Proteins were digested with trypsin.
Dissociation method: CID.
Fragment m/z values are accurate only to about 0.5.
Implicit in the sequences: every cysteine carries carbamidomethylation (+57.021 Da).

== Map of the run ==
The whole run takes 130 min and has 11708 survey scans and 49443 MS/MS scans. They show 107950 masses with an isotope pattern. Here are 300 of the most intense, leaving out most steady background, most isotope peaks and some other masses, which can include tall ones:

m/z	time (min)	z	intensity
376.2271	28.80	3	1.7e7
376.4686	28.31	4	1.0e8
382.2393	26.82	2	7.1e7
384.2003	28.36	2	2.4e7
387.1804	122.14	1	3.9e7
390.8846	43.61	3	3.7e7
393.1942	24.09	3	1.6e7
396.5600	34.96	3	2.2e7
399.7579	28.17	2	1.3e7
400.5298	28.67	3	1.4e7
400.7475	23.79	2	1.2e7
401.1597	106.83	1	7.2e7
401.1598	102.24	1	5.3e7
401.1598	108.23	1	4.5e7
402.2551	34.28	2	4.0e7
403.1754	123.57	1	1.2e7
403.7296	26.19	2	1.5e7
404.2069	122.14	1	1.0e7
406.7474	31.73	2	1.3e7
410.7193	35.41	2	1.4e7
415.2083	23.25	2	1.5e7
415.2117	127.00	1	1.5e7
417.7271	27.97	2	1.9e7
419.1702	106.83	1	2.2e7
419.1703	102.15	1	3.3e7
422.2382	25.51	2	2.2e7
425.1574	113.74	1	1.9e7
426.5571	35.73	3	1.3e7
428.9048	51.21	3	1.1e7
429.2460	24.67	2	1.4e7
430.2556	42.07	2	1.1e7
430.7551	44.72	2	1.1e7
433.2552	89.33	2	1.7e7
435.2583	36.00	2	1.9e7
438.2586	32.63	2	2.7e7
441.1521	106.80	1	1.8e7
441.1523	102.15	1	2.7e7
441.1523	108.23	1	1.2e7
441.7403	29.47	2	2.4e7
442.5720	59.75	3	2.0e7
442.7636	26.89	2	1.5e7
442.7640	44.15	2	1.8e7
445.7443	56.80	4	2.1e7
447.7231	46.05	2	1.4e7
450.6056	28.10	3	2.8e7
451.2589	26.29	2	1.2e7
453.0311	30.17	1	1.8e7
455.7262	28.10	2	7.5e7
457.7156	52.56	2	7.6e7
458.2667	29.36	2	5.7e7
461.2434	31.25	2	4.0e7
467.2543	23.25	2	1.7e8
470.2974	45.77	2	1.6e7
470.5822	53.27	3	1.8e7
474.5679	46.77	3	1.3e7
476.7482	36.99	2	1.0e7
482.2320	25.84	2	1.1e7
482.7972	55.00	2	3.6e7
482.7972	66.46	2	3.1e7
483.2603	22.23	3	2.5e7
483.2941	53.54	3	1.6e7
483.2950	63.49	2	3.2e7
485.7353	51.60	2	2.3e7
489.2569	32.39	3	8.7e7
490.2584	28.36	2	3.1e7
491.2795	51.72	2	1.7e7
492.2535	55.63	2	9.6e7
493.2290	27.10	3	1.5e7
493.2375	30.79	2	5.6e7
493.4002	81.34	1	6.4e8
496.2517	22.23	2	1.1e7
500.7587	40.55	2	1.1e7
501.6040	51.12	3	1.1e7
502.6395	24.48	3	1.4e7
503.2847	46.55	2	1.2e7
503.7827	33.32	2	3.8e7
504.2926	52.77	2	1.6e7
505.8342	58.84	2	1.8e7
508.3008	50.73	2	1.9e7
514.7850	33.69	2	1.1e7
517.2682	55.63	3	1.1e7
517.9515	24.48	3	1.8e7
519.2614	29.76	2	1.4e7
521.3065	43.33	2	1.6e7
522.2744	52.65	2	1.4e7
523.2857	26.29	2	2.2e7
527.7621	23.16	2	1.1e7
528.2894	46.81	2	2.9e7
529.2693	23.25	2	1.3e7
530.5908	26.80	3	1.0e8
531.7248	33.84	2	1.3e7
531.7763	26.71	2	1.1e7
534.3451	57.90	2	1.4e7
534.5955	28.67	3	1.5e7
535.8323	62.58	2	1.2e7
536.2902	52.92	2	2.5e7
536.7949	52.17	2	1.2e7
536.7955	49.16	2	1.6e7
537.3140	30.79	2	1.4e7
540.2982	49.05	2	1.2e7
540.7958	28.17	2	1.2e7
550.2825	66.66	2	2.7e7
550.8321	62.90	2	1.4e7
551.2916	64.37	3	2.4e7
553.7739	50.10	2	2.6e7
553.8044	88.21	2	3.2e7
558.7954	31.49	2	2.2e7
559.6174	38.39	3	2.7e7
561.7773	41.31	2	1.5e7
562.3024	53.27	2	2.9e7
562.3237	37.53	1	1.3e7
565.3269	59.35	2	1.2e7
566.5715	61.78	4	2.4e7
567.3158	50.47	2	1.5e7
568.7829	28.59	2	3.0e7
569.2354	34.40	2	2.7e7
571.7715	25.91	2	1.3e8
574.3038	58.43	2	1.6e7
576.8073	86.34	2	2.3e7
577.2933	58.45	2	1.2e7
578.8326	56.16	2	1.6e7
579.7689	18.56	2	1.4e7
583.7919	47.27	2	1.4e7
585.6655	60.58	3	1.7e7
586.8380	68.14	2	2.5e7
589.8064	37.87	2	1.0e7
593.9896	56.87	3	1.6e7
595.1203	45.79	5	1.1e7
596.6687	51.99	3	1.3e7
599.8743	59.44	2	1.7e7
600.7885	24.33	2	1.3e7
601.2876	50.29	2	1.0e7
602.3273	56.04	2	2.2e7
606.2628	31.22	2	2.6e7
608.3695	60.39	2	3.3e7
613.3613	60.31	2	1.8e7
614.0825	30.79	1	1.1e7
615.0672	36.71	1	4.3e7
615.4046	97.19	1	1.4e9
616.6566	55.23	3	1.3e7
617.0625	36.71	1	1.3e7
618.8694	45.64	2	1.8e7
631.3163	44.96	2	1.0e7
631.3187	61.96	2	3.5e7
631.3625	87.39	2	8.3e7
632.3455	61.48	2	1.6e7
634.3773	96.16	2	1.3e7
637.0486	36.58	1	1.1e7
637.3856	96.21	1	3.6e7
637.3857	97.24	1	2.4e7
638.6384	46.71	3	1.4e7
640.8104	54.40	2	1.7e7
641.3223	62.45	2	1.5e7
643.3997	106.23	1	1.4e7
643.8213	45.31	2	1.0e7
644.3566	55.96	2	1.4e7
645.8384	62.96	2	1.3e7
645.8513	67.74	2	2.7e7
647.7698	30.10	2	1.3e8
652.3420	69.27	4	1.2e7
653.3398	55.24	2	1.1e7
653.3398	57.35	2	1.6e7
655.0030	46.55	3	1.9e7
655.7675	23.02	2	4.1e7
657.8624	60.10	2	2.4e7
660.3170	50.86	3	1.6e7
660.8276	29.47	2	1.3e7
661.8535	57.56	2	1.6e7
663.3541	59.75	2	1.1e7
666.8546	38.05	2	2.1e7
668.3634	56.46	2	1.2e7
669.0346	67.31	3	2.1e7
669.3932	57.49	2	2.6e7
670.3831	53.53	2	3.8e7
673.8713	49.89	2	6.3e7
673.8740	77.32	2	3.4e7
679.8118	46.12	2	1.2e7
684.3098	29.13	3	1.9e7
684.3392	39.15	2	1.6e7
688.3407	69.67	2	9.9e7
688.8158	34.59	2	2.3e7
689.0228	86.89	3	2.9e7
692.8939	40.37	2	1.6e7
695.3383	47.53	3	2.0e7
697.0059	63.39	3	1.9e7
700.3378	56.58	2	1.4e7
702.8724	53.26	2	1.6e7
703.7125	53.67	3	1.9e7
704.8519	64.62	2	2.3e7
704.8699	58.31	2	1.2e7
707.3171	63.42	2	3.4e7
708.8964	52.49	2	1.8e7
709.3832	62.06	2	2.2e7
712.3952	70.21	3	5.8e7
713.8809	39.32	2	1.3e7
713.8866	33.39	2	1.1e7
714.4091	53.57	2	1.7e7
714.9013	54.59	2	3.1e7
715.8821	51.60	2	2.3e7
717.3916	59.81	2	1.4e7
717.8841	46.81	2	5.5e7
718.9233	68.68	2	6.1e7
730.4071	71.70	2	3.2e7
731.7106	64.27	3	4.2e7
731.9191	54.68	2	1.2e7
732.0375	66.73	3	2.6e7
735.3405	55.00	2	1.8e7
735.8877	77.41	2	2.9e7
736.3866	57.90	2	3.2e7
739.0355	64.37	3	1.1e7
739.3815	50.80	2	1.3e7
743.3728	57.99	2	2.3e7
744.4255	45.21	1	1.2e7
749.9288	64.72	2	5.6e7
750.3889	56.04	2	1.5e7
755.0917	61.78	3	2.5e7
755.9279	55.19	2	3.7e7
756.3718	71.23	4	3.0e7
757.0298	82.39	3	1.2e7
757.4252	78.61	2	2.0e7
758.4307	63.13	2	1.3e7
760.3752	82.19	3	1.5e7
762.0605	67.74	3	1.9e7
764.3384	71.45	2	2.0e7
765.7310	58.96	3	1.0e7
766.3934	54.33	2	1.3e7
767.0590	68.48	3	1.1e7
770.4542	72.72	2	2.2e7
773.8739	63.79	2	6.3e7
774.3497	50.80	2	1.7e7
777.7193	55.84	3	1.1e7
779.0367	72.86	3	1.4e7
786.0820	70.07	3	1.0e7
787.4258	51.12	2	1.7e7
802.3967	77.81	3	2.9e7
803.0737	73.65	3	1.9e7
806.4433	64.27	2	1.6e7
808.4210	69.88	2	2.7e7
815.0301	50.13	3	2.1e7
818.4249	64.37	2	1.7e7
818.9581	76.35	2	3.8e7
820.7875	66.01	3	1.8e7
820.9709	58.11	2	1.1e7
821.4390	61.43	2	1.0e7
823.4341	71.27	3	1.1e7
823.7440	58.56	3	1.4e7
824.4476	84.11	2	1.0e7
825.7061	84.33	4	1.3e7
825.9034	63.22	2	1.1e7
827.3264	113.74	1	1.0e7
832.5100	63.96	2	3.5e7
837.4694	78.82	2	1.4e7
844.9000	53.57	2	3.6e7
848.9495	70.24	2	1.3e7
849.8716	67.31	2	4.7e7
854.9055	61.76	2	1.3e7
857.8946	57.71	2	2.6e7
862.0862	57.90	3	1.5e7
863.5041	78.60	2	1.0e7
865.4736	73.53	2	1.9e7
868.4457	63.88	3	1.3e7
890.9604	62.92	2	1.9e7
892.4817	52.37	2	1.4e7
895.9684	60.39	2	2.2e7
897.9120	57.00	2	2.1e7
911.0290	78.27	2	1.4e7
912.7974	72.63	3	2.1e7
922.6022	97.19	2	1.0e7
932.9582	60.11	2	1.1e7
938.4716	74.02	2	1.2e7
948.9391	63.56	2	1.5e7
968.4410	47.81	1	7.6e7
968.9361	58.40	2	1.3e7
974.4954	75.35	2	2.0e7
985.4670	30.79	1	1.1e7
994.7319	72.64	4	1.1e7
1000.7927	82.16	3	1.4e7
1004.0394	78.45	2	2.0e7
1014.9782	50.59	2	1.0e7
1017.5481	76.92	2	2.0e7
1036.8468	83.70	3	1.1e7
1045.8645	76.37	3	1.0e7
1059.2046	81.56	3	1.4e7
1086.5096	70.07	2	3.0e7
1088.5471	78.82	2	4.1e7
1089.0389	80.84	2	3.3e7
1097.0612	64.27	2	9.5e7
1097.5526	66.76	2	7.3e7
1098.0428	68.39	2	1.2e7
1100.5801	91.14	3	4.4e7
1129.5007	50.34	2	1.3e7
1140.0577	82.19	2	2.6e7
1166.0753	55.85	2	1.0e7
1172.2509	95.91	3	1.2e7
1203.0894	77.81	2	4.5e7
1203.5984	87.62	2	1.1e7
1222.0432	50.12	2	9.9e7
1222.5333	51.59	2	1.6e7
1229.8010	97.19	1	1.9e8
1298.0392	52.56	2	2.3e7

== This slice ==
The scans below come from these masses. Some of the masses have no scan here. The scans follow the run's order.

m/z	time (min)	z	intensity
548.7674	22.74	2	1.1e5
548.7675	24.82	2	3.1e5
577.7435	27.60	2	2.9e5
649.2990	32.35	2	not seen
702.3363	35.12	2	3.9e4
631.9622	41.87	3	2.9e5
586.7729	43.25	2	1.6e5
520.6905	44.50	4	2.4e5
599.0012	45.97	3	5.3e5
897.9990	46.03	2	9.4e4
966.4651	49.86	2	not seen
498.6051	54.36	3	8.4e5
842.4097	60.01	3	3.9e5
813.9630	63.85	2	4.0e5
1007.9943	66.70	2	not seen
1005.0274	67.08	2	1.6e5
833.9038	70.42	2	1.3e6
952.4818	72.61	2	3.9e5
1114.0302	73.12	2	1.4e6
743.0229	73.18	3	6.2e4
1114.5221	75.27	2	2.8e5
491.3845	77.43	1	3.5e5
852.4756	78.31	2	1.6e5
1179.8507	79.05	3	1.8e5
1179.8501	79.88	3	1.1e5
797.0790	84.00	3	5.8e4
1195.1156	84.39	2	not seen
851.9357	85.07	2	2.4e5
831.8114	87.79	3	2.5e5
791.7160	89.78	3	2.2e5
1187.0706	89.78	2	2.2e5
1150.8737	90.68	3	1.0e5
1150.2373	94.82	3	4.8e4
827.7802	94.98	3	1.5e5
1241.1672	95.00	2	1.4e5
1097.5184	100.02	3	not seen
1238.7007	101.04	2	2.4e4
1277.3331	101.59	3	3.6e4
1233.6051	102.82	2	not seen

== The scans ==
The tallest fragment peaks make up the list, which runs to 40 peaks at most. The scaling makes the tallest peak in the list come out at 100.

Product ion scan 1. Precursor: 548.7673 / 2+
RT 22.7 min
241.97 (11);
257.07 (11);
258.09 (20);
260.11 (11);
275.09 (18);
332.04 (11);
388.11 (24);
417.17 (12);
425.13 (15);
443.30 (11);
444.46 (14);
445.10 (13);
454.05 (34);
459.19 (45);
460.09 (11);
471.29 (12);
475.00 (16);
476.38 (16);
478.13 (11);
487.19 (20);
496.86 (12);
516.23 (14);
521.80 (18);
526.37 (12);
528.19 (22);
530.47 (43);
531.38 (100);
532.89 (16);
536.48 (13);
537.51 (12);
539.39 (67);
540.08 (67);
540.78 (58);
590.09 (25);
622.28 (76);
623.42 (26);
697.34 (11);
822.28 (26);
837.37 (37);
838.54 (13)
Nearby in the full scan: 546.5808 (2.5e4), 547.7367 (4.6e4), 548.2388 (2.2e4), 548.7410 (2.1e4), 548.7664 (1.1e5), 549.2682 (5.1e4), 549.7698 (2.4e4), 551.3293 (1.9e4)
Proposed peptide: N[Deamidated]GSSQYAIQK
Confidence: very likely
Annotated peaks:
* 622.28 = y5
* 540.08 = precursor-H2O 2+
* 459.19 = y4
* 837.37 = y7
* 822.28 = b8
* 623.42 = y5 13C
* 388.11 = y3
* 258.09 = y2-NH3
* 275.09 = y2
* 475.00 = b5
* 838.54 = y7 13C
* 241.97 = b3-H2O
* 260.11 = b3
* 257.07 = y2-H2O
* 460.09 = y4 13C

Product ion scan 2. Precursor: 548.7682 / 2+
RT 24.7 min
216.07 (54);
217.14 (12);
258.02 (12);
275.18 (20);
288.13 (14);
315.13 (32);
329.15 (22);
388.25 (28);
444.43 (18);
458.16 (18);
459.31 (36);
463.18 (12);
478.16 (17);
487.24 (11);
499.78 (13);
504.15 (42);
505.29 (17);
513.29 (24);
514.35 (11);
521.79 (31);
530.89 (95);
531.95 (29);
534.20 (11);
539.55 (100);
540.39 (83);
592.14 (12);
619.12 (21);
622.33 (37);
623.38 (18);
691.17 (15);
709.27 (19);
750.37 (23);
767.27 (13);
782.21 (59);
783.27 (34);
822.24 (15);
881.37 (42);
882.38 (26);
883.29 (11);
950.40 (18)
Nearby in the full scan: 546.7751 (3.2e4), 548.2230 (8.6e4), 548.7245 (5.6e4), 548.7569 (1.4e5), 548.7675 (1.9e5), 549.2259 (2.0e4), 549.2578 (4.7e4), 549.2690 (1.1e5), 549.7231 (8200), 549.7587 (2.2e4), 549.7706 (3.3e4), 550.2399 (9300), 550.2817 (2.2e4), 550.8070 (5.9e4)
The same precursor as scan 1, but 2 min later. Shared peaks include scan 1's b8, y2, y3, y4 and y5.
Proposed peptide: N[Deamidated]GSSQYAIQK
Confidence: very likely
Annotated peaks:
* 539.55 = precursor-H2O 2+
* 622.33 = y5
* 459.31 = y4
* 388.25 = y3
* 750.37 = y6
* 329.15 = b4-H2O
* 275.18 = y2
* 709.27 = b7
* 458.16 = b5-NH3
* 950.40 = b9
* 623.38 = y5 13C
* 822.24 = b8
* 691.17 = b7-H2O

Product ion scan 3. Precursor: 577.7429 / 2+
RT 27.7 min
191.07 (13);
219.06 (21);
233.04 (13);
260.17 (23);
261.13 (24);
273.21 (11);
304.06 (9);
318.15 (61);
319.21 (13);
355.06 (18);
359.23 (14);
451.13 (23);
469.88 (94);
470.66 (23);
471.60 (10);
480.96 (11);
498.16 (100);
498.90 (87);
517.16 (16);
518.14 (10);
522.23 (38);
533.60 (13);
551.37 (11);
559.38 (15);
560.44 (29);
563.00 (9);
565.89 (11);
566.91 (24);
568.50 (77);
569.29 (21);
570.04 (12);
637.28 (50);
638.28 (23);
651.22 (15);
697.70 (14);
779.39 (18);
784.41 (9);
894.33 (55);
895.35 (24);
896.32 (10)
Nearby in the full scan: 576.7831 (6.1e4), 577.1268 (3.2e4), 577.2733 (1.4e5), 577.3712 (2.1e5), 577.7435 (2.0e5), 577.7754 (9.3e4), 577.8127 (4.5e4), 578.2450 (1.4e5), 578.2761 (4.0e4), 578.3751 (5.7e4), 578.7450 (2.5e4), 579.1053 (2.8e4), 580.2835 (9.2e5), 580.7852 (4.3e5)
Proposed peptide: MEDQEAFER
Confidence: near certain
Annotated peaks:
* 568.50 = precursor-H2O 2+
* 894.33 = y7
* 522.23 = y4
* 895.35 = y7 13C
* 261.13 = b2
* 451.13 = y3
* 779.39 = y6
* 651.22 = y5
* 233.04 = a2
* 304.06 = y2

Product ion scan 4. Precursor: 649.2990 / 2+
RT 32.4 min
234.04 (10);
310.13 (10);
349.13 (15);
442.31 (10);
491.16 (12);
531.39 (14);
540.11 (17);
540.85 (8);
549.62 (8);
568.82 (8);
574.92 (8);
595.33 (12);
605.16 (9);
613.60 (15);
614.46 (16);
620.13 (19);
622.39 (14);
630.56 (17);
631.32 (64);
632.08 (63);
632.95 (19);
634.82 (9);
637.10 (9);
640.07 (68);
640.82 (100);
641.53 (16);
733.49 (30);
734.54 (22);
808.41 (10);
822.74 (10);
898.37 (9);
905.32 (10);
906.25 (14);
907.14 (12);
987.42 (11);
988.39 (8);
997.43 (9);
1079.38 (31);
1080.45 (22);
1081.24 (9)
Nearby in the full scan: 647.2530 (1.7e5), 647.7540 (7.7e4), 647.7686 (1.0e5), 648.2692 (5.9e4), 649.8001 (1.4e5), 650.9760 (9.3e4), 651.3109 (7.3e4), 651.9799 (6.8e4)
Proposed peptide: AFSSGDLEAADSK
Confidence: near certain
Annotated peaks:
* 640.07 = precursor-H2O 2+
* 1079.38 = y11
* 1080.45 = y11 13C
* 620.13 = y6
* 540.11 = y11 2+
* 349.13 = y3
* 491.16 = y5
* 234.04 = y2
* 905.32 = y9

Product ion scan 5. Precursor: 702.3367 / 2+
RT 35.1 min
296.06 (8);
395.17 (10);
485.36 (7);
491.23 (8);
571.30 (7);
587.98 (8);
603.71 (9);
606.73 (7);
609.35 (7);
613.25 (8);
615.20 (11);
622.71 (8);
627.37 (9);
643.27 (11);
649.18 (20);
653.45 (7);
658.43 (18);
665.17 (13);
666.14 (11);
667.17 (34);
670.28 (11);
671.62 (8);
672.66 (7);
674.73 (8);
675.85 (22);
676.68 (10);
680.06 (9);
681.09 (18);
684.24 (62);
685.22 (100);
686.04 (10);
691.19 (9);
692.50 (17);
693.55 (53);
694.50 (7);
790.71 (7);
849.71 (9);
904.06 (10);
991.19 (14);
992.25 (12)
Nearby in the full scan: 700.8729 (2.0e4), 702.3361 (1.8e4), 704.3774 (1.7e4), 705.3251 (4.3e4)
Proposed peptide: DPTVSDSSPLTER
Confidence: long shot
Annotated peaks:
* 685.22 = y6-NH3
* 684.24 = b7-H2O or y6-H2O
* 693.55 = precursor-H2O 2+
* 991.19 = y9
* 615.20 = y5
* 686.04 = y6-NH3 13C
* 395.17 = b4-H2O or y7 2+
* 904.06 = y8
* 296.06 = b3-H2O

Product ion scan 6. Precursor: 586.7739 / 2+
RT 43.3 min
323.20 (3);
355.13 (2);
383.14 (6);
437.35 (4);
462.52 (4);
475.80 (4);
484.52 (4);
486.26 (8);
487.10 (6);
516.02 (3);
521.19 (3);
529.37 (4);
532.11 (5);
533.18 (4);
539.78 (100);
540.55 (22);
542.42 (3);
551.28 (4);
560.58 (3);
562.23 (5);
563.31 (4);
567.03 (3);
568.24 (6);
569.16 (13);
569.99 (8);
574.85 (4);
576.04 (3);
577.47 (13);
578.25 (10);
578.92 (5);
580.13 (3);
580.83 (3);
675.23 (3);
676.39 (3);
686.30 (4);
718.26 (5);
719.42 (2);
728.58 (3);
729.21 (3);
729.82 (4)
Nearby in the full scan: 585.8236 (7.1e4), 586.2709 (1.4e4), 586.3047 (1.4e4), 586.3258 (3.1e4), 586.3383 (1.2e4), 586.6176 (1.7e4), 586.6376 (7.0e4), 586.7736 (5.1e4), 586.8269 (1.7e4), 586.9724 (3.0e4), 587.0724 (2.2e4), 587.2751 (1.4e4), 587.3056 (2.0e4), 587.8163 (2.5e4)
Proposed peptide: FGSYWVNN[Deamidated]GK
Confidence: long shot
Other possibilities: FGSYWVN[Deamidated]NGK, long shot
Positional isomers that this scan does not fully resolve.
Annotated peaks for the first candidate:
* 577.47 = precursor-H2O 2+
* 718.26 = y6
* 719.42 = y6 13C

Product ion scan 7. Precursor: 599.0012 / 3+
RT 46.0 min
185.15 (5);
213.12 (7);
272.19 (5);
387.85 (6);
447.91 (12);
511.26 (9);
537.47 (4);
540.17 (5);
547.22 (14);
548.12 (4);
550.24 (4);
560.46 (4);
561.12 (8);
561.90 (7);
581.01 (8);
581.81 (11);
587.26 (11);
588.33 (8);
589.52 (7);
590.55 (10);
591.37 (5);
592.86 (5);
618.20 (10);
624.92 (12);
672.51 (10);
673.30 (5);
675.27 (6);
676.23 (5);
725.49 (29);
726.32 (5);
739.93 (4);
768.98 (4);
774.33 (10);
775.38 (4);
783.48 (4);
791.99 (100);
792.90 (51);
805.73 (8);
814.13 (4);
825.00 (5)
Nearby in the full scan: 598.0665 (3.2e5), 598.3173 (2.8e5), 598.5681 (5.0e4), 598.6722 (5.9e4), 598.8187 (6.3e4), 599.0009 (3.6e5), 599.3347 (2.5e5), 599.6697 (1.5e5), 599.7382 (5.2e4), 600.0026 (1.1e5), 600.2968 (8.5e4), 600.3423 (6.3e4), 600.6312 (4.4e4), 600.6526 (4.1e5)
Proposed peptide: LVGGGLHNSSVVQGMVLK
Confidence: very likely
Annotated peaks:
* 791.99 = y16 2+
* 547.22 = y5
* 624.92 = b13 2+
* 581.81 = y11 2+
* 774.33 = y7
* 511.26 = b11 2+
* 561.12 = b12 2+ or y17 3+
* 213.12 = b2
* 675.27 = y6
* 185.15 = a2
* 825.00 = b17 2+
* 548.12 = y5 13C
* 775.38 = y7 13C

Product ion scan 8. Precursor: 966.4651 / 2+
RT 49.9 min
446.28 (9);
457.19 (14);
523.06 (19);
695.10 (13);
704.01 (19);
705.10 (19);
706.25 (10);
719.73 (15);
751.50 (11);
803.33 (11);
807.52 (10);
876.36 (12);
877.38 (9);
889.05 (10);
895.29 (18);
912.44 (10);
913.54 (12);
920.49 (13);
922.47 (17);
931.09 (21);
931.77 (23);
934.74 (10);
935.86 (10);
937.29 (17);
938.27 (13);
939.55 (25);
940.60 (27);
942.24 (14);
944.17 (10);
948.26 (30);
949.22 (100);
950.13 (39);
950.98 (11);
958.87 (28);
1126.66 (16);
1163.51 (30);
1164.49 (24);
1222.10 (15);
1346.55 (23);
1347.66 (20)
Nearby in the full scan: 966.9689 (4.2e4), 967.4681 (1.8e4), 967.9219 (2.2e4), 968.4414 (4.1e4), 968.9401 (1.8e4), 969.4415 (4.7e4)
Proposed peptide: [Gln->pyro-Glu]-QSVIDQDPEGKYEALEK
Confidence: toss-up
Annotated peaks:
* 1163.51 = y10 or b11-NH3
* 704.01 = y12 2+
* 937.29 = y8
* 920.49 = y8-NH3
* 938.27 = y8 13C
* 751.50 = b7-H2O

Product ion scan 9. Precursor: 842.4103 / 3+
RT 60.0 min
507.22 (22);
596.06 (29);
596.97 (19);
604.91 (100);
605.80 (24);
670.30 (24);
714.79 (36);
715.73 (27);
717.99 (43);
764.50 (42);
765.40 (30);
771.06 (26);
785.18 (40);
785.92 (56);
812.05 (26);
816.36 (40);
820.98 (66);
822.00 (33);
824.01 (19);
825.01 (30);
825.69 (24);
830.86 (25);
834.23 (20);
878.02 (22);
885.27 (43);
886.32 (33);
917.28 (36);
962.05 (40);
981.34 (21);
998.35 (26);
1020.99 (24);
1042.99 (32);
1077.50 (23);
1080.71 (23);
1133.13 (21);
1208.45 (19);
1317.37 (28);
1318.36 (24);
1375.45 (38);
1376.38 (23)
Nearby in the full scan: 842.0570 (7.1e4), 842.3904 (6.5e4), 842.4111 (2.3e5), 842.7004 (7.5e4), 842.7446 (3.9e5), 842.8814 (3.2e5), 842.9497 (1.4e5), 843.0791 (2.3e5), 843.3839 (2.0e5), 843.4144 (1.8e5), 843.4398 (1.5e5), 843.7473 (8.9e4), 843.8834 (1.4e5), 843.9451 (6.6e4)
Proposed peptide: IYESHVGMSSPEPIINTYANFR
Confidence: very likely
Annotated peaks:
* 604.91 = y10 2+
* 820.98 = b15 2+
* 885.27 = y7
* 717.99 = y12 2+
* 764.50 = b14 2+
* 917.28 = b8
* 1317.37 = b12
* 998.35 = y8
* 1318.36 = b12 13C
* 670.30 = y5
* 507.22 = y4
* 878.02 = b16 2+
* 981.34 = y8-NH3
* 1208.45 = y10

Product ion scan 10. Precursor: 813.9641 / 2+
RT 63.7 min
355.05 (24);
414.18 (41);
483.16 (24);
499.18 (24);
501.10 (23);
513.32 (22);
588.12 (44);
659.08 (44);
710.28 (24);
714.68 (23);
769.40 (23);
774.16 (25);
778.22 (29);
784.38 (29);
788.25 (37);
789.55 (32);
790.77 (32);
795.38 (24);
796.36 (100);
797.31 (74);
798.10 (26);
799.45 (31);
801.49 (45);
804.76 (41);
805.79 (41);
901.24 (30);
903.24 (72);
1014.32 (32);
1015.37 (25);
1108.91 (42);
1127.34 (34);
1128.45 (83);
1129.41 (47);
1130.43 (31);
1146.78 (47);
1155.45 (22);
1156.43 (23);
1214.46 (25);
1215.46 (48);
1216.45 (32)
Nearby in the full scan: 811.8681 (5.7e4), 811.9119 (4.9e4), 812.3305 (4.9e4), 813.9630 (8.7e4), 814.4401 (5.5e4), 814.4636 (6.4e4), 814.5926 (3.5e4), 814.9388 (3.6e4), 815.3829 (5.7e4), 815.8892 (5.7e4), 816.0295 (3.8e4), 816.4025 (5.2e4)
Proposed peptide: AINLSPNSTLLAIGSR
Confidence: very likely
Annotated peaks:
* 1128.45 = y11
* 1215.46 = y12
* 1129.41 = y11 13C
* 804.76 = precursor-H2O 2+
* 1216.45 = y12 13C
* 778.22 = y15 2+
* 710.28 = b7
* 499.18 = b5
* 769.40 = y15-H2O 2+ or a8

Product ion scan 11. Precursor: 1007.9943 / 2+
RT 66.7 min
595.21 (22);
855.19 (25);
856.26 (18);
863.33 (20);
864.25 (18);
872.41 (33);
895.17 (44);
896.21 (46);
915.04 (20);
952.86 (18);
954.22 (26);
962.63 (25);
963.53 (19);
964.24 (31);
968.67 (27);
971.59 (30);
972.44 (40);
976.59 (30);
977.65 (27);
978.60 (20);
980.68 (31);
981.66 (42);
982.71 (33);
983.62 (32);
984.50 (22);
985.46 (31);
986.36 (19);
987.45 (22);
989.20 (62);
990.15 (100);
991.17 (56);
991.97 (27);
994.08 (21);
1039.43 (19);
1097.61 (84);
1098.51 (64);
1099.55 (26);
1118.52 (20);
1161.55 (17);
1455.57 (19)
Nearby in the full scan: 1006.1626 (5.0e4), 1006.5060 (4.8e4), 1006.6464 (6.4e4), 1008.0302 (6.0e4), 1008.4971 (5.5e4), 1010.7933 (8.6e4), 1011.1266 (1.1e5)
Proposed peptide: [Gln->pyro-Glu]-QIEQLMECKPLSEAEVK
Confidence: very likely
Annotated peaks:
* 896.21 = y15 2+
* 872.41 = y8
* 855.19 = b7
* 987.45 = a8
* 595.21 = b5
* 952.86 = y16 2+

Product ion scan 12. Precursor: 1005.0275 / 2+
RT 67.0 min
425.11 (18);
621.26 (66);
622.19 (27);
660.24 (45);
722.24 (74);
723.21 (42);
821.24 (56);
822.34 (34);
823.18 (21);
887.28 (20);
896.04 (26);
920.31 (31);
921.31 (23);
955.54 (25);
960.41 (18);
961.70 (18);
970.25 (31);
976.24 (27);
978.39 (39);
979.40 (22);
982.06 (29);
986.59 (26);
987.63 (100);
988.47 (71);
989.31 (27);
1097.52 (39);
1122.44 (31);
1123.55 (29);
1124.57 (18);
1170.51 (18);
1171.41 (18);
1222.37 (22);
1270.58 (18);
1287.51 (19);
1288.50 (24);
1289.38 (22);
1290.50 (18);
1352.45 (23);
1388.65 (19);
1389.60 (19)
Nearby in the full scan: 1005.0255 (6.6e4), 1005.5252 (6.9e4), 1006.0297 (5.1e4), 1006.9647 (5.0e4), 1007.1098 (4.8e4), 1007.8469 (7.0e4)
Proposed peptide: SAVSSVEGAVTTVVTPVYDK
Confidence: very likely
Annotated peaks:
* 722.24 = y6
* 621.26 = y5
* 821.24 = y7
* 660.24 = b7
* 723.21 = y6 13C
* 822.34 = y7 13C
* 1122.44 = y10
* 920.31 = y8
* 622.19 = y5 13C
* 921.31 = y8 13C
* 887.28 = b10
* 1287.51 = b14
* 1388.65 = b15
* 1389.60 = b15 13C
* 961.70 = y19 2+
* 1170.51 = b13-H2O
* 425.11 = y3
* 960.41 = a11

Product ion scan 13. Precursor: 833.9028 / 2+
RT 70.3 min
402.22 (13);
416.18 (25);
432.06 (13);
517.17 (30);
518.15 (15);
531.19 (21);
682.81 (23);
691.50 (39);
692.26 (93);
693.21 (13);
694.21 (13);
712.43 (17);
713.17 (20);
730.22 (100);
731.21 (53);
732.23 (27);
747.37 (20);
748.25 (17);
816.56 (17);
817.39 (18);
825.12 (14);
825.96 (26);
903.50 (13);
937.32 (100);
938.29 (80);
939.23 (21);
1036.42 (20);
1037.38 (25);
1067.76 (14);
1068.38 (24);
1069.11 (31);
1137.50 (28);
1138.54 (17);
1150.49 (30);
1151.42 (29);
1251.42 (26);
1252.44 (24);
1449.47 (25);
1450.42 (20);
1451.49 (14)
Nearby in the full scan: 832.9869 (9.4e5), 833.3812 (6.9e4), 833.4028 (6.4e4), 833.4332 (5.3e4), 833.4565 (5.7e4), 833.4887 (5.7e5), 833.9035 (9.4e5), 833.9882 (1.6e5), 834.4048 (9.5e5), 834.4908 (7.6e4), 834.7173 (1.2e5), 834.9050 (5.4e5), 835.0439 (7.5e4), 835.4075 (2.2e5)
Proposed peptide: [Acetyl]-MEITNVNEYEAIAK
Confidence: near certain
Annotated peaks:
* 730.22 = b6
* 937.32 = y8
* 731.21 = b6 13C
* 517.17 = b4
* 1150.49 = y10
* 1251.42 = y11
* 1449.47 = b12
* 416.18 = b3
* 1252.44 = y11 13C
* 682.81 = y12 2+
* 531.19 = y5
* 1036.42 = y9
* 1450.42 = b12 13C
* 747.37 = y13 2+
* 713.17 = b6-NH3
* 825.12 = precursor-H2O 2+
* 402.22 = y4

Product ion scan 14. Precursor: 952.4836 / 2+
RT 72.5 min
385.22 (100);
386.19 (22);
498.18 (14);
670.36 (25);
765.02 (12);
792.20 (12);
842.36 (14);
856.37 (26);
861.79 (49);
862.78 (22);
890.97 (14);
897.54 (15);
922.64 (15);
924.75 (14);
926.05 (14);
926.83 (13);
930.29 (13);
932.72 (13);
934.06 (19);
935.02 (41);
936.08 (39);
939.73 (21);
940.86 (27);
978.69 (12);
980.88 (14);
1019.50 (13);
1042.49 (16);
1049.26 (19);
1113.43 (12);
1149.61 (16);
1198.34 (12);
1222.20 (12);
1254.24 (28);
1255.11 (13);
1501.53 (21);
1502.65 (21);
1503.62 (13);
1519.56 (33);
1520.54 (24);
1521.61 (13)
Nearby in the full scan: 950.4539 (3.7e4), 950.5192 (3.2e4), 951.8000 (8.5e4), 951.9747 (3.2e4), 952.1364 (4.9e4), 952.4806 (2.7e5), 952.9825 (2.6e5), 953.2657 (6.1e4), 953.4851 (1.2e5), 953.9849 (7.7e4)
Proposed peptide: FSVEVNDAGEWATIPLR
Confidence: very likely
Annotated peaks:
* 385.22 = y3
* 1519.56 = b14
* 856.37 = y7
* 670.36 = y6
* 1520.54 = b14 13C
* 386.19 = y3 13C
* 1042.49 = y9
* 498.18 = y4
* 1113.43 = y10

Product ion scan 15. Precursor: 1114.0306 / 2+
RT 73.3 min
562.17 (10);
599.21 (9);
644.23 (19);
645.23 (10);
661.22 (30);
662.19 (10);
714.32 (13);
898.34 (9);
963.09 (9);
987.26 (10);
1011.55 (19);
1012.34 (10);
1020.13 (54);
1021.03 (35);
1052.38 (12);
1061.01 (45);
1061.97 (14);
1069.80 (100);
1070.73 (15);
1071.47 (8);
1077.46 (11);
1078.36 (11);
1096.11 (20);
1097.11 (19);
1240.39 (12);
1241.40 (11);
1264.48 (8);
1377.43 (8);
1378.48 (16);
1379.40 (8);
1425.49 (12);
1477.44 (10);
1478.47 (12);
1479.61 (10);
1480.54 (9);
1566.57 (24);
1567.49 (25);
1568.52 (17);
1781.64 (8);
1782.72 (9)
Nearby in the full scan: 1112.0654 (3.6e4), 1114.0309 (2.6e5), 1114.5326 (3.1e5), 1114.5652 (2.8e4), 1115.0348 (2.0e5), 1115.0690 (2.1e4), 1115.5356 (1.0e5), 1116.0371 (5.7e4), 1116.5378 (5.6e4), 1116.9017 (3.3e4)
Proposed peptide: VNYANVSTNNYALDEIQEVA
Confidence: very likely
Annotated peaks:
* 661.22 = b6
* 1567.49 = y14 13C
* 1566.57 = y14
* 644.23 = b6-NH3
* 1378.48 = y12
* 1240.39 = b11
* 1241.40 = b11 13C
* 1077.46 = b10
* 662.19 = b6 13C
* 987.26 = y9
* 645.23 = b6-NH3 13C
* 562.17 = b5
* 898.34 = y8-H2O
* 1782.72 = b16 13C
* 1379.40 = y12 13C
* 1264.48 = y11
* 1781.64 = b16

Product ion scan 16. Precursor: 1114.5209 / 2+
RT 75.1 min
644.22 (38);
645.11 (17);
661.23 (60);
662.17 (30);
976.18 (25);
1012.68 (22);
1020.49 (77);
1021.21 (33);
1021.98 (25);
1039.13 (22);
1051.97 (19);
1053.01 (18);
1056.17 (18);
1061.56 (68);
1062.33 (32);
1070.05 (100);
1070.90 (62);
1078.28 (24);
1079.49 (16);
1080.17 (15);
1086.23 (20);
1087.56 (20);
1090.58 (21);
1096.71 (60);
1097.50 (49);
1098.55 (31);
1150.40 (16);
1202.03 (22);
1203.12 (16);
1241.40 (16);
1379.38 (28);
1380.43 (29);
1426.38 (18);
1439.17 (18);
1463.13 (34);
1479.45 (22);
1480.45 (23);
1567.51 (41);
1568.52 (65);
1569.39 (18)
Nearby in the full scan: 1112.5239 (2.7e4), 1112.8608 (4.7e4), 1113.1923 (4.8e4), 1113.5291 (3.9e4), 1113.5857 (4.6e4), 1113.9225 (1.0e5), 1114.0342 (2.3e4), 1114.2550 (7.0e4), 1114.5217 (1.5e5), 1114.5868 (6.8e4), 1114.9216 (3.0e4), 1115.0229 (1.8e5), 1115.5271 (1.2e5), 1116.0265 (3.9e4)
Proposed peptide: VNYANVSTNN[Deamidated]YALDEIQEVA
Confidence: toss-up
Other possibilities: VNYANVSTN[Deamidated]NYALDEIQEVA, long shot
Positional isomers that this scan does not fully resolve.
Annotated peaks for the first candidate:
* 661.23 = b6
* 1567.51 = y14
* 644.22 = b6-NH3
* 662.17 = b6 13C
* 1380.43 = y12 13C
* 1379.38 = y12
* 1078.28 = b10
* 1480.45 = y13
* 645.11 = b6-NH3 13C
* 1150.40 = y10
* 1241.40 = b11

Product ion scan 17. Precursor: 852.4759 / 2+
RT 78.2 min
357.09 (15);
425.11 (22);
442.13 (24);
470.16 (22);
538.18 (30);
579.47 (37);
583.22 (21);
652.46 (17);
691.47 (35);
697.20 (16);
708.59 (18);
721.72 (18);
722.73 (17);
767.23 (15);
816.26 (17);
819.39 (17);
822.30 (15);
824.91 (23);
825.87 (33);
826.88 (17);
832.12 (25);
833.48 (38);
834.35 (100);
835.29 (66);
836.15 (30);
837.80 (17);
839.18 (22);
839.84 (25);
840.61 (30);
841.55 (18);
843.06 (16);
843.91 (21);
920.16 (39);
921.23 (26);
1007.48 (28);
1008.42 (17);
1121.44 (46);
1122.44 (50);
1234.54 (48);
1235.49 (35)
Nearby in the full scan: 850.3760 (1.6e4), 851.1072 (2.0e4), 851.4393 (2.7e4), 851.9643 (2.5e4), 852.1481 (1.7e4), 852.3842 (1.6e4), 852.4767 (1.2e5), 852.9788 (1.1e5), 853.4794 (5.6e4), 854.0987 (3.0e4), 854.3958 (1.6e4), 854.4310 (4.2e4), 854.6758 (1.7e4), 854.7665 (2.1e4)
Proposed peptide: LENIINSSPVVLFMK
Confidence: near certain
Annotated peaks:
* 1234.54 = y11
* 1121.44 = y10
* 833.48 = y7
* 1235.49 = y11 13C
* 538.18 = y4
* 1007.48 = y9
* 442.13 = a4
* 425.11 = y3
* 470.16 = b4
* 583.22 = b5
* 1008.42 = y9 13C
* 816.26 = y7-NH3
* 697.20 = b6
* 767.23 = b7-NH3
* 357.09 = b3

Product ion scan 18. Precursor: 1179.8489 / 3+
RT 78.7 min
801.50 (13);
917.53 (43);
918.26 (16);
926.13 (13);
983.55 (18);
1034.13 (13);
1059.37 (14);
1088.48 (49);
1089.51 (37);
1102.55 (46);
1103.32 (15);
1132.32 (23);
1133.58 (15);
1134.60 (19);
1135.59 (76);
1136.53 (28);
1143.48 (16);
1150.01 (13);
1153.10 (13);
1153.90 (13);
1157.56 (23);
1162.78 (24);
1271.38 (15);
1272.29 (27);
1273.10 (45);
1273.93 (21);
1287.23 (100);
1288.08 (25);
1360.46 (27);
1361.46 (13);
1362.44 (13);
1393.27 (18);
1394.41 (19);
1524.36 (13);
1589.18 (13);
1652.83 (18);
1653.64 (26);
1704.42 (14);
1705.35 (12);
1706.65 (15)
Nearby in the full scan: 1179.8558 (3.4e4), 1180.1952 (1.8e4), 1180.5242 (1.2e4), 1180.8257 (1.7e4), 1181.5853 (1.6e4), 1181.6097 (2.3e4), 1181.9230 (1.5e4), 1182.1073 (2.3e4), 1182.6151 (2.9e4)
Proposed peptide: LGLSIEEEEAAEDADMPALEEAGAEESKMEEVD with an M+1 precursor
Confidence: toss-up
Annotated peaks:
* 917.53 = y17 2+
* 1157.56 = b22 2+
* 1394.41 = b27 2+
* 1652.83 = b31 2+
* 1133.58 = y21 2+

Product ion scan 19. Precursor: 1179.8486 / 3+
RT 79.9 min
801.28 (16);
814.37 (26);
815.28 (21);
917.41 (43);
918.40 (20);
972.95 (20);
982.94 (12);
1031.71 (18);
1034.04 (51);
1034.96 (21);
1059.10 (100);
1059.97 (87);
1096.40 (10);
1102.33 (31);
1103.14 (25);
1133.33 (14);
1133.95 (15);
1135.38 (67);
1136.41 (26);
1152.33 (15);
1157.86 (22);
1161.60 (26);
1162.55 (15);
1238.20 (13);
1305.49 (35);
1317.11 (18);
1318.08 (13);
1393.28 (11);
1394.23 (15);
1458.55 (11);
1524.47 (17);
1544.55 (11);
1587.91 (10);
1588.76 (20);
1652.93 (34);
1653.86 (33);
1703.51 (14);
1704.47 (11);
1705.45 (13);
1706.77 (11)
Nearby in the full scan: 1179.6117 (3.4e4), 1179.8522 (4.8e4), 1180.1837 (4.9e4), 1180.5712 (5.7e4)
Proposed peptide: LGLSIEEEEAAEDADMPALEEAGAEESKMEEVD with an M+1 precursor
Confidence: toss-up
Annotated peaks:
* 917.41 = y17 2+
* 1652.93 = b31 2+
* 1157.86 = b22 2+
* 1394.23 = b27 2+
* 1133.95 = y21 2+
* 982.94 = y18 2+
* 1458.55 = b28 2+

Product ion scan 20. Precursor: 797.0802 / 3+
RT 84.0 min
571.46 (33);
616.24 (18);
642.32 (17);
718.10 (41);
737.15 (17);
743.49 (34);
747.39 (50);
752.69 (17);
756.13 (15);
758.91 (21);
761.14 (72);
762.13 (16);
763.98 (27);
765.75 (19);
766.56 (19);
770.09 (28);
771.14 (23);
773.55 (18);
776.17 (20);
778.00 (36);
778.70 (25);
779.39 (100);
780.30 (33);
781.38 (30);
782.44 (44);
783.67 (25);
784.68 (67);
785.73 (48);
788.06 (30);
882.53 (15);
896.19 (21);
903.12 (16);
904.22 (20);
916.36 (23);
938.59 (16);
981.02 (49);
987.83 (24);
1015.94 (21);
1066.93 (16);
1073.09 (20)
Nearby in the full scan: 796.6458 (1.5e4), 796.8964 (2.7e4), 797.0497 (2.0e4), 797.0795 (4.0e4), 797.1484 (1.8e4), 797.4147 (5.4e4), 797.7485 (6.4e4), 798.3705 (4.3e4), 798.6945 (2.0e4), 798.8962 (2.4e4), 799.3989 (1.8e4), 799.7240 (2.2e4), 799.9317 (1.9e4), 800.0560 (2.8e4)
Proposed peptide: YGLEVGLTNYAAAYCTGLLLAR
Confidence: toss-up
Annotated peaks:
* 779.39 = y14 2+
* 743.49 = y7
* 1015.94 = b19 2+
* 642.32 = y6
* 903.12 = b17 2+

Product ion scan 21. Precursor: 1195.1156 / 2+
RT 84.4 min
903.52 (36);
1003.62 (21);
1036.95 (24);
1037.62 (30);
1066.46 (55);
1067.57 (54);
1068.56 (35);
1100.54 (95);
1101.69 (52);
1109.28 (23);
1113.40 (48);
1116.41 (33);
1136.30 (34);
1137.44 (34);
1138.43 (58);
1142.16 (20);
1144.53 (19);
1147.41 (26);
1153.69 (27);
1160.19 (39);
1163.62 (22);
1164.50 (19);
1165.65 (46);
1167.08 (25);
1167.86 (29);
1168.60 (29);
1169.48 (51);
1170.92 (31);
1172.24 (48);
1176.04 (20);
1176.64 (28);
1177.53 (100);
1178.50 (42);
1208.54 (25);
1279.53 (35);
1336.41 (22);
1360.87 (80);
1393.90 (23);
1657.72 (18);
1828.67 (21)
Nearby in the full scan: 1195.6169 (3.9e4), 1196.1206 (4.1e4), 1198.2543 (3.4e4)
Proposed peptide: YGLEVGLTNYAAAYCTGLLLAR
Confidence: very likely
Annotated peaks:
* 1066.46 = y9
* 1113.40 = y21 2+
* 903.52 = y8
* 1279.53 = y12
* 1208.54 = y11
* 1163.62 = b11-H2O
* 1657.72 = y15

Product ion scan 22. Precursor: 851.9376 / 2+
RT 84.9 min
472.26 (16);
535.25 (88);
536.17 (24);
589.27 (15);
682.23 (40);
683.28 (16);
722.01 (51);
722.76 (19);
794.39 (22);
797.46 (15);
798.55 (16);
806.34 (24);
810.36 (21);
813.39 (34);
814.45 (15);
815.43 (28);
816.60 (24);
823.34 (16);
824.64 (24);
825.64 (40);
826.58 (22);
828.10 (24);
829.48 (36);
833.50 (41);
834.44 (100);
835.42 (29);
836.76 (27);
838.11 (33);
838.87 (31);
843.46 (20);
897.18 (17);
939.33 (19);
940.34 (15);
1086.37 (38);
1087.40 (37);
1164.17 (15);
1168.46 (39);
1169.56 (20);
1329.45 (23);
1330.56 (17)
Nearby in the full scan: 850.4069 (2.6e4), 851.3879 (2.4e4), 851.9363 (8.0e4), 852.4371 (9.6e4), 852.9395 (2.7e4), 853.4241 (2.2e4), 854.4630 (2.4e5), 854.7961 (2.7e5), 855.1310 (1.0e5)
Proposed peptide: FLLGWFEQFPQYK
Confidence: near certain
Annotated peaks:
* 535.25 = y4
* 722.01 = y11 2+
* 682.23 = y5
* 1168.46 = b9
* 1086.37 = y8
* 536.17 = y4 13C
* 1329.45 = y10
* 810.36 = y6
* 1169.56 = b9 13C
* 939.33 = y7
* 1330.56 = y10 13C
* 683.28 = y5 13C
* 589.27 = a5

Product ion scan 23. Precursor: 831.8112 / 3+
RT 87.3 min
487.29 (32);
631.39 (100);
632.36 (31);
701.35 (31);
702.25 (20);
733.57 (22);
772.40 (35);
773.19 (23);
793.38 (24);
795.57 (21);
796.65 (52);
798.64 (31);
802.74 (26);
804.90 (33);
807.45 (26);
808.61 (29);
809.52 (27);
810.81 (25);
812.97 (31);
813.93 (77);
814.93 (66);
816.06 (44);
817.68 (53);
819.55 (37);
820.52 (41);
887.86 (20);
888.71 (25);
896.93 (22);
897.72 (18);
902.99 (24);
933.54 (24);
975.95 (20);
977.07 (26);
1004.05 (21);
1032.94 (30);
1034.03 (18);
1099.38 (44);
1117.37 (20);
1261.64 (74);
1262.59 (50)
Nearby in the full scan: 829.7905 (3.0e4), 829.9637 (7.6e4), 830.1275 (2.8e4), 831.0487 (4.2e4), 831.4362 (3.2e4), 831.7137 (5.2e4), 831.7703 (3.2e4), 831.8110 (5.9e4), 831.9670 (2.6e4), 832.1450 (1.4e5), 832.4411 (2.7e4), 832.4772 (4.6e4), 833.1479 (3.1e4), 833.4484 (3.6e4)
Proposed peptide: QKPLLIVAEDVDSEALATLILNK
Confidence: very likely
Annotated peaks:
* 772.40 = y7
* 804.90 = b15 2+
* 487.29 = y4
* 701.35 = y6
* 896.93 = b17 2+
* 1004.05 = b19 2+
* 887.86 = b17-H2O 2+
* 1117.37 = b21 2+

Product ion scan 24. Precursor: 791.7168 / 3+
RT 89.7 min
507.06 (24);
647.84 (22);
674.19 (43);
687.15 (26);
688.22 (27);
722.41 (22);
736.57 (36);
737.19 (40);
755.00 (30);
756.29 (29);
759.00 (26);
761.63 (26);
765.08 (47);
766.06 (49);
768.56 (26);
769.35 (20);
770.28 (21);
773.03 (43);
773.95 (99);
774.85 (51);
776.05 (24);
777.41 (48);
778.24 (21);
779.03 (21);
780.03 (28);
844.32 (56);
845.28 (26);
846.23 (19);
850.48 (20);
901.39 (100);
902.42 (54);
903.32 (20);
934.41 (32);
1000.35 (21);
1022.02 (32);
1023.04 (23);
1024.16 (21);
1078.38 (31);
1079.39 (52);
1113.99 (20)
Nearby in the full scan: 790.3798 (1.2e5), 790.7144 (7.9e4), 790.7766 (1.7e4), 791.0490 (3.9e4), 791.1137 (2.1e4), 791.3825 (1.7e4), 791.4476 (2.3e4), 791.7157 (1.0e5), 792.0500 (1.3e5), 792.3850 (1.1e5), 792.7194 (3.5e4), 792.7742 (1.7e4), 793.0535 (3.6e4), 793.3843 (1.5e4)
Proposed peptide: YDDLPEQAFYMVGGIDEVIAK
Confidence: very likely
Annotated peaks:
* 901.39 = y9
* 844.32 = y8
* 902.42 = y9 13C
* 1079.39 = b9
* 765.08 = b13 2+
* 674.19 = y6
* 737.19 = b12 2+
* 934.41 = y17 2+
* 1022.02 = b18 2+
* 1078.38 = b19 2+
* 845.28 = y8 13C
* 687.15 = b11 2+
* 507.06 = b4
* 647.84 = y12 2+
* 1000.35 = y10
* 770.28 = y7-NH3
* 850.48 = b15 2+
* 1113.99 = b20 2+

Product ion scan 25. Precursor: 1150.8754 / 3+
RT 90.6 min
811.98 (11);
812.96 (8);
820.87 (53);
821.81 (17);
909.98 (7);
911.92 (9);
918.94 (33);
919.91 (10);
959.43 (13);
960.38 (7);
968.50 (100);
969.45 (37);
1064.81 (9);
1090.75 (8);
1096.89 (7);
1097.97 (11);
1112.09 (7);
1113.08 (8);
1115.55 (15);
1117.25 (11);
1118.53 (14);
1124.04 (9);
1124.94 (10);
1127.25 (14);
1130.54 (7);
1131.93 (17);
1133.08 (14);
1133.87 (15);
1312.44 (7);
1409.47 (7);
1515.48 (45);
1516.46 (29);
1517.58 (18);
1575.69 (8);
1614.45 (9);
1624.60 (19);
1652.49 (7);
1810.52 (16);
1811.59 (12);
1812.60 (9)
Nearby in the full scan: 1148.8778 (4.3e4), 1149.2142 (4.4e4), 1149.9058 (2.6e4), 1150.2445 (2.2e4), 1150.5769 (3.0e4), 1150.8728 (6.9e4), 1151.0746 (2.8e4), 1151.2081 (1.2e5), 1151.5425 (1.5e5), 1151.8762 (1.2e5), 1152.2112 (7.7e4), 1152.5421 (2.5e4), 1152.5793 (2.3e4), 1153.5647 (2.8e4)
Proposed peptide: LSGDDVGELHYQYYPVVPAEVVEQEMAEVGGA
Confidence: toss-up
Annotated peaks:
* 968.50 = b17 2+
* 820.87 = b14 2+
* 1515.48 = y15
* 918.94 = b16 2+
* 1516.46 = y15 13C
* 1624.60 = b29 2+
* 1810.52 = y18
* 959.43 = b17-H2O 2+
* 1811.59 = y18 13C
* 1117.25 = b20 2+
* 1614.45 = y16
* 1652.49 = b30 2+
* 1409.47 = b25 2+

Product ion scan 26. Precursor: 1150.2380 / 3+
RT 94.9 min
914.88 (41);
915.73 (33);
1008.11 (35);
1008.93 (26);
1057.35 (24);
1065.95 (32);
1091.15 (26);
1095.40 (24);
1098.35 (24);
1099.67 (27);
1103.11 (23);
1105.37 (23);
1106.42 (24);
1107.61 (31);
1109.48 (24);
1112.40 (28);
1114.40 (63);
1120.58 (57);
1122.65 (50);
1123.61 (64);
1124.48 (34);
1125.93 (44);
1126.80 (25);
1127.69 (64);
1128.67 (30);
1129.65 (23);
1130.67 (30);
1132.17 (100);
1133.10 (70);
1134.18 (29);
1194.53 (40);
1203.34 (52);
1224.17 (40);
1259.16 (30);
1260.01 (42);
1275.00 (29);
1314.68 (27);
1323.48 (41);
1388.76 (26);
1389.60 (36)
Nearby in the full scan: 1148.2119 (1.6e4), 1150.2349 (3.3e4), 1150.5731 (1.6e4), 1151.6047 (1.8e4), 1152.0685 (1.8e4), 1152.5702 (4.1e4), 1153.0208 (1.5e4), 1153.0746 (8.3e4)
Proposed peptide: ETAQNQMQIQNFGEPFFLVIHEGETLADIK with an M+1 precursor
Confidence: toss-up
Annotated peaks:
* 1323.48 = y23 2+
* 914.88 = y16 2+
* 1008.11 = y18 2+
* 1259.16 = y22 2+
* 1112.40 = y10 or b19 2+
* 1388.76 = y24 2+
* 1103.11 = b19-H2O 2+

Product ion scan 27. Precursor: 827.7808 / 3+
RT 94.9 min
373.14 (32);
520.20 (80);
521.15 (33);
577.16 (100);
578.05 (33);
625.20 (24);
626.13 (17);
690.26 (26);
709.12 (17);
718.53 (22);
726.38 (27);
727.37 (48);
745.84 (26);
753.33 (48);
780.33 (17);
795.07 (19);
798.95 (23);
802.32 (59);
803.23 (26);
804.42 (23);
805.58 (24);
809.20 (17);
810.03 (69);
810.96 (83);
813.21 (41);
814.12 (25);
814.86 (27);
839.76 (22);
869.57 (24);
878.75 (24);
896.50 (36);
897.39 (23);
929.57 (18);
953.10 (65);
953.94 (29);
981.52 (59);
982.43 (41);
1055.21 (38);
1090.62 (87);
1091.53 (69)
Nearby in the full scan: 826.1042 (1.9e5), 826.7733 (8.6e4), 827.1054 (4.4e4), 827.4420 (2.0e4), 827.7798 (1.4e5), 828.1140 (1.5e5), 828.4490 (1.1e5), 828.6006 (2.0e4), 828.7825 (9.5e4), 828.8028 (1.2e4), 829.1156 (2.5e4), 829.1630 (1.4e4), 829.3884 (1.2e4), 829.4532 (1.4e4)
Proposed peptide: SDVPIITPGELAEADGLLLGFPTR
Confidence: very likely
Annotated peaks:
* 577.16 = y5
* 1090.62 = y21 2+
* 520.20 = y4
* 953.10 = b19 2+
* 981.52 = b20 2+
* 1055.21 = b21 2+
* 896.50 = b18 2+
* 521.15 = y4 13C
* 578.05 = y5 13C
* 373.14 = y3
* 726.38 = b7
* 690.26 = y6
* 745.84 = b15-H2O 2+
* 878.75 = y17 2+
* 625.20 = b6
* 869.57 = y17-H2O 2+
* 839.76 = b17 2+

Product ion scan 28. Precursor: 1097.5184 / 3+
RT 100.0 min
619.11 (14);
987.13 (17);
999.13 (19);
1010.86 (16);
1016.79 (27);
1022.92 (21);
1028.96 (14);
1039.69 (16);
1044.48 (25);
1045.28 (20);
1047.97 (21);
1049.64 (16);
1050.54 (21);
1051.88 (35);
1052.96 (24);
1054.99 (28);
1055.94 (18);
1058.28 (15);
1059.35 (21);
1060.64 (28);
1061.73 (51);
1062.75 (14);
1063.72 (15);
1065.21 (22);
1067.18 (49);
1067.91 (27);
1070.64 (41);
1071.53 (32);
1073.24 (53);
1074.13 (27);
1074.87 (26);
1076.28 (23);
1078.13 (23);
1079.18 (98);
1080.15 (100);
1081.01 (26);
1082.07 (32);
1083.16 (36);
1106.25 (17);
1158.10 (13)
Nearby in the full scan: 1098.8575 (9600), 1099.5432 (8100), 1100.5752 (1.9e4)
Proposed peptide: not identified

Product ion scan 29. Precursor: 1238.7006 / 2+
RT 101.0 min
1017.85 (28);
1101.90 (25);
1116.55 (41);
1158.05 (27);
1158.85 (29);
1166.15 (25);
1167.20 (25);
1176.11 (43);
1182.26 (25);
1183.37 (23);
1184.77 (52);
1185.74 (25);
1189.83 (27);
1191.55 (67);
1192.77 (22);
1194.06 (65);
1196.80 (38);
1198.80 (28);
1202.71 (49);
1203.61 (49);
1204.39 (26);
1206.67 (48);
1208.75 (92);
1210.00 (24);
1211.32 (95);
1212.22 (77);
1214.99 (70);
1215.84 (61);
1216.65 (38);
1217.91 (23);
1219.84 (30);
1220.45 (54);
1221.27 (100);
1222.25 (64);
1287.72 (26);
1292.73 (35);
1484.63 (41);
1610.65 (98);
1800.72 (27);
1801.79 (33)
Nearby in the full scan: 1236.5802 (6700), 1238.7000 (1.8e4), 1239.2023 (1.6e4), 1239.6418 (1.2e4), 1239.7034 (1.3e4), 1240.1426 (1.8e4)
Proposed peptide: [Gln->pyro-Glu]-QKPLLIVAEDVDSEALATLILNK
Confidence: toss-up
Annotated peaks:
* 1801.79 = y17 13C
* 1189.83 = b11
* 1800.72 = y17
* 1287.72 = y12

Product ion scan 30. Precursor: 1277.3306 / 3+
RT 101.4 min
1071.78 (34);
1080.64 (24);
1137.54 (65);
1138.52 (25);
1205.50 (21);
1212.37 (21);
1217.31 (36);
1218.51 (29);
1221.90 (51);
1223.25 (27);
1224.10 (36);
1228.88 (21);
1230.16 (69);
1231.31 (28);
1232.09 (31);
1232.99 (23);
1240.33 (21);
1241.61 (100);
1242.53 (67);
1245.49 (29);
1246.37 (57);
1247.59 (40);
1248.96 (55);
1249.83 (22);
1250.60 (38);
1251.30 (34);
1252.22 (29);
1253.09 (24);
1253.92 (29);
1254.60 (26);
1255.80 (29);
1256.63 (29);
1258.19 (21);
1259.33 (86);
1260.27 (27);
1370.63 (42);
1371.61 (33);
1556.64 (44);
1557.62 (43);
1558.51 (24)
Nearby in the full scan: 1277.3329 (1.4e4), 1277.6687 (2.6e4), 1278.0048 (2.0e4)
Proposed peptide: RPASNM[Oxidation]DPYVVTALLAETTILWEPTLEAEALAAQK with an M+1 precursor
Confidence: toss-up
Annotated peaks:
* 1241.61 = y12
* 1230.16 = b22 2+
* 1242.53 = y12 13C
* 1137.54 = b21 2+
* 1246.37 = b11
* 1556.64 = y14
* 1557.62 = y14 13C
* 1370.63 = y13
* 1371.61 = y13 13C
* 1080.64 = b20 2+

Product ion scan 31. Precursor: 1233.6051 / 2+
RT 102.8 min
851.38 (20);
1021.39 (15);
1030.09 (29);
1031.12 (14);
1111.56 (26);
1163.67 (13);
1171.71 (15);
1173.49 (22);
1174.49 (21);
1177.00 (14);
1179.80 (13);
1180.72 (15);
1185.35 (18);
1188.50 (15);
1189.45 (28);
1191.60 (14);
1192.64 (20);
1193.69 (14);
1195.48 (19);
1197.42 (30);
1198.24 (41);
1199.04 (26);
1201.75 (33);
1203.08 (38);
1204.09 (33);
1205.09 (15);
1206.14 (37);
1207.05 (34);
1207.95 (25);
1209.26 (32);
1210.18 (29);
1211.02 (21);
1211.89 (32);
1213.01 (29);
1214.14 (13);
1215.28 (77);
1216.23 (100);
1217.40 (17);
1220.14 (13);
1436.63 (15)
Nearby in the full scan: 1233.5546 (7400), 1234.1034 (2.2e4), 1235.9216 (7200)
Proposed peptide: EDYPDPEALSSQLGILFDDLTK
Confidence: toss-up
Annotated peaks:
* 1030.09 = b9
* 1111.56 = y20 2+
* 851.38 = y7
* 1021.39 = y9
* 1436.63 = y13
* 1031.12 = b9 13C

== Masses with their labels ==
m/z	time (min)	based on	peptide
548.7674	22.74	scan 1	N[Deamidated]GSSQYAIQK
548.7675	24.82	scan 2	N[Deamidated]GSSQYAIQK
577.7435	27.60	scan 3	MEDQEAFER
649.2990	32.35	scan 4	AFSSGDLEAADSK
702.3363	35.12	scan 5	DPTVSDSSPLTER (only a guess)
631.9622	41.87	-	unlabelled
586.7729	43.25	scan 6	FGSYWVNN[Deamidated]GK (only a guess)
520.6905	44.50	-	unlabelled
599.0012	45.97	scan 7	LVGGGLHNSSVVQGMVLK
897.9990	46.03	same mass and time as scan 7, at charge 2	LVGGGLHNSSVVQGMVLK
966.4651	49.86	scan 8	[Gln->pyro-Glu]-QSVIDQDPEGKYEALEK (uncertain)
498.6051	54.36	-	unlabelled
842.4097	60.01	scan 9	IYESHVGMSSPEPIINTYANFR
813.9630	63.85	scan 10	AINLSPNSTLLAIGSR
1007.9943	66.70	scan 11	[Gln->pyro-Glu]-QIEQLMECKPLSEAEVK
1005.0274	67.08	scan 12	SAVSSVEGAVTTVVTPVYDK
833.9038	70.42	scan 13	[Acetyl]-MEITNVNEYEAIAK
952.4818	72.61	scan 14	FSVEVNDAGEWATIPLR
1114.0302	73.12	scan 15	VNYANVSTNNYALDEIQEVA
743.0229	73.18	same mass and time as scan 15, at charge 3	VNYANVSTNNYALDEIQEVA
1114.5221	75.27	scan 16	VNYANVSTNN[Deamidated]YALDEIQEVA (site uncertain)
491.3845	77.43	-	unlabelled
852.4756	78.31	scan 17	LENIINSSPVVLFMK
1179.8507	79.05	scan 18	LGLSIEEEEAAEDADMPALEEAGAEESKMEEVD with an M+1 precursor (uncertain)
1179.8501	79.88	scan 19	LGLSIEEEEAAEDADMPALEEAGAEESKMEEVD with an M+1 precursor (uncertain)
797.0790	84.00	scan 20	YGLEVGLTNYAAAYCTGLLLAR (uncertain)
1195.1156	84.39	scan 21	YGLEVGLTNYAAAYCTGLLLAR
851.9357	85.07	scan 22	FLLGWFEQFPQYK
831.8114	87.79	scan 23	QKPLLIVAEDVDSEALATLILNK
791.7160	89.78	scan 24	YDDLPEQAFYMVGGIDEVIAK
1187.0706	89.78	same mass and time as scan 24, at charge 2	YDDLPEQAFYMVGGIDEVIAK
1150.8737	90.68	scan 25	LSGDDVGELHYQYYPVVPAEVVEQEMAEVGGA (uncertain)
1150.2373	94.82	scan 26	ETAQNQMQIQNFGEPFFLVIHEGETLADIK with an M+1 precursor (uncertain)
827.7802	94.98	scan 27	SDVPIITPGELAEADGLLLGFPTR
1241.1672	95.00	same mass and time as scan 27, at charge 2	SDVPIITPGELAEADGLLLGFPTR
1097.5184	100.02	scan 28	unlabelled
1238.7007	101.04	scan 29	[Gln->pyro-Glu]-QKPLLIVAEDVDSEALATLILNK (uncertain)
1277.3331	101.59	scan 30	RPASNM[Oxidation]DPYVVTALLAETTILWEPTLEAEALAAQK with an M+1 precursor (uncertain)
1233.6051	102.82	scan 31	EDYPDPEALSSQLGILFDDLTK (uncertain)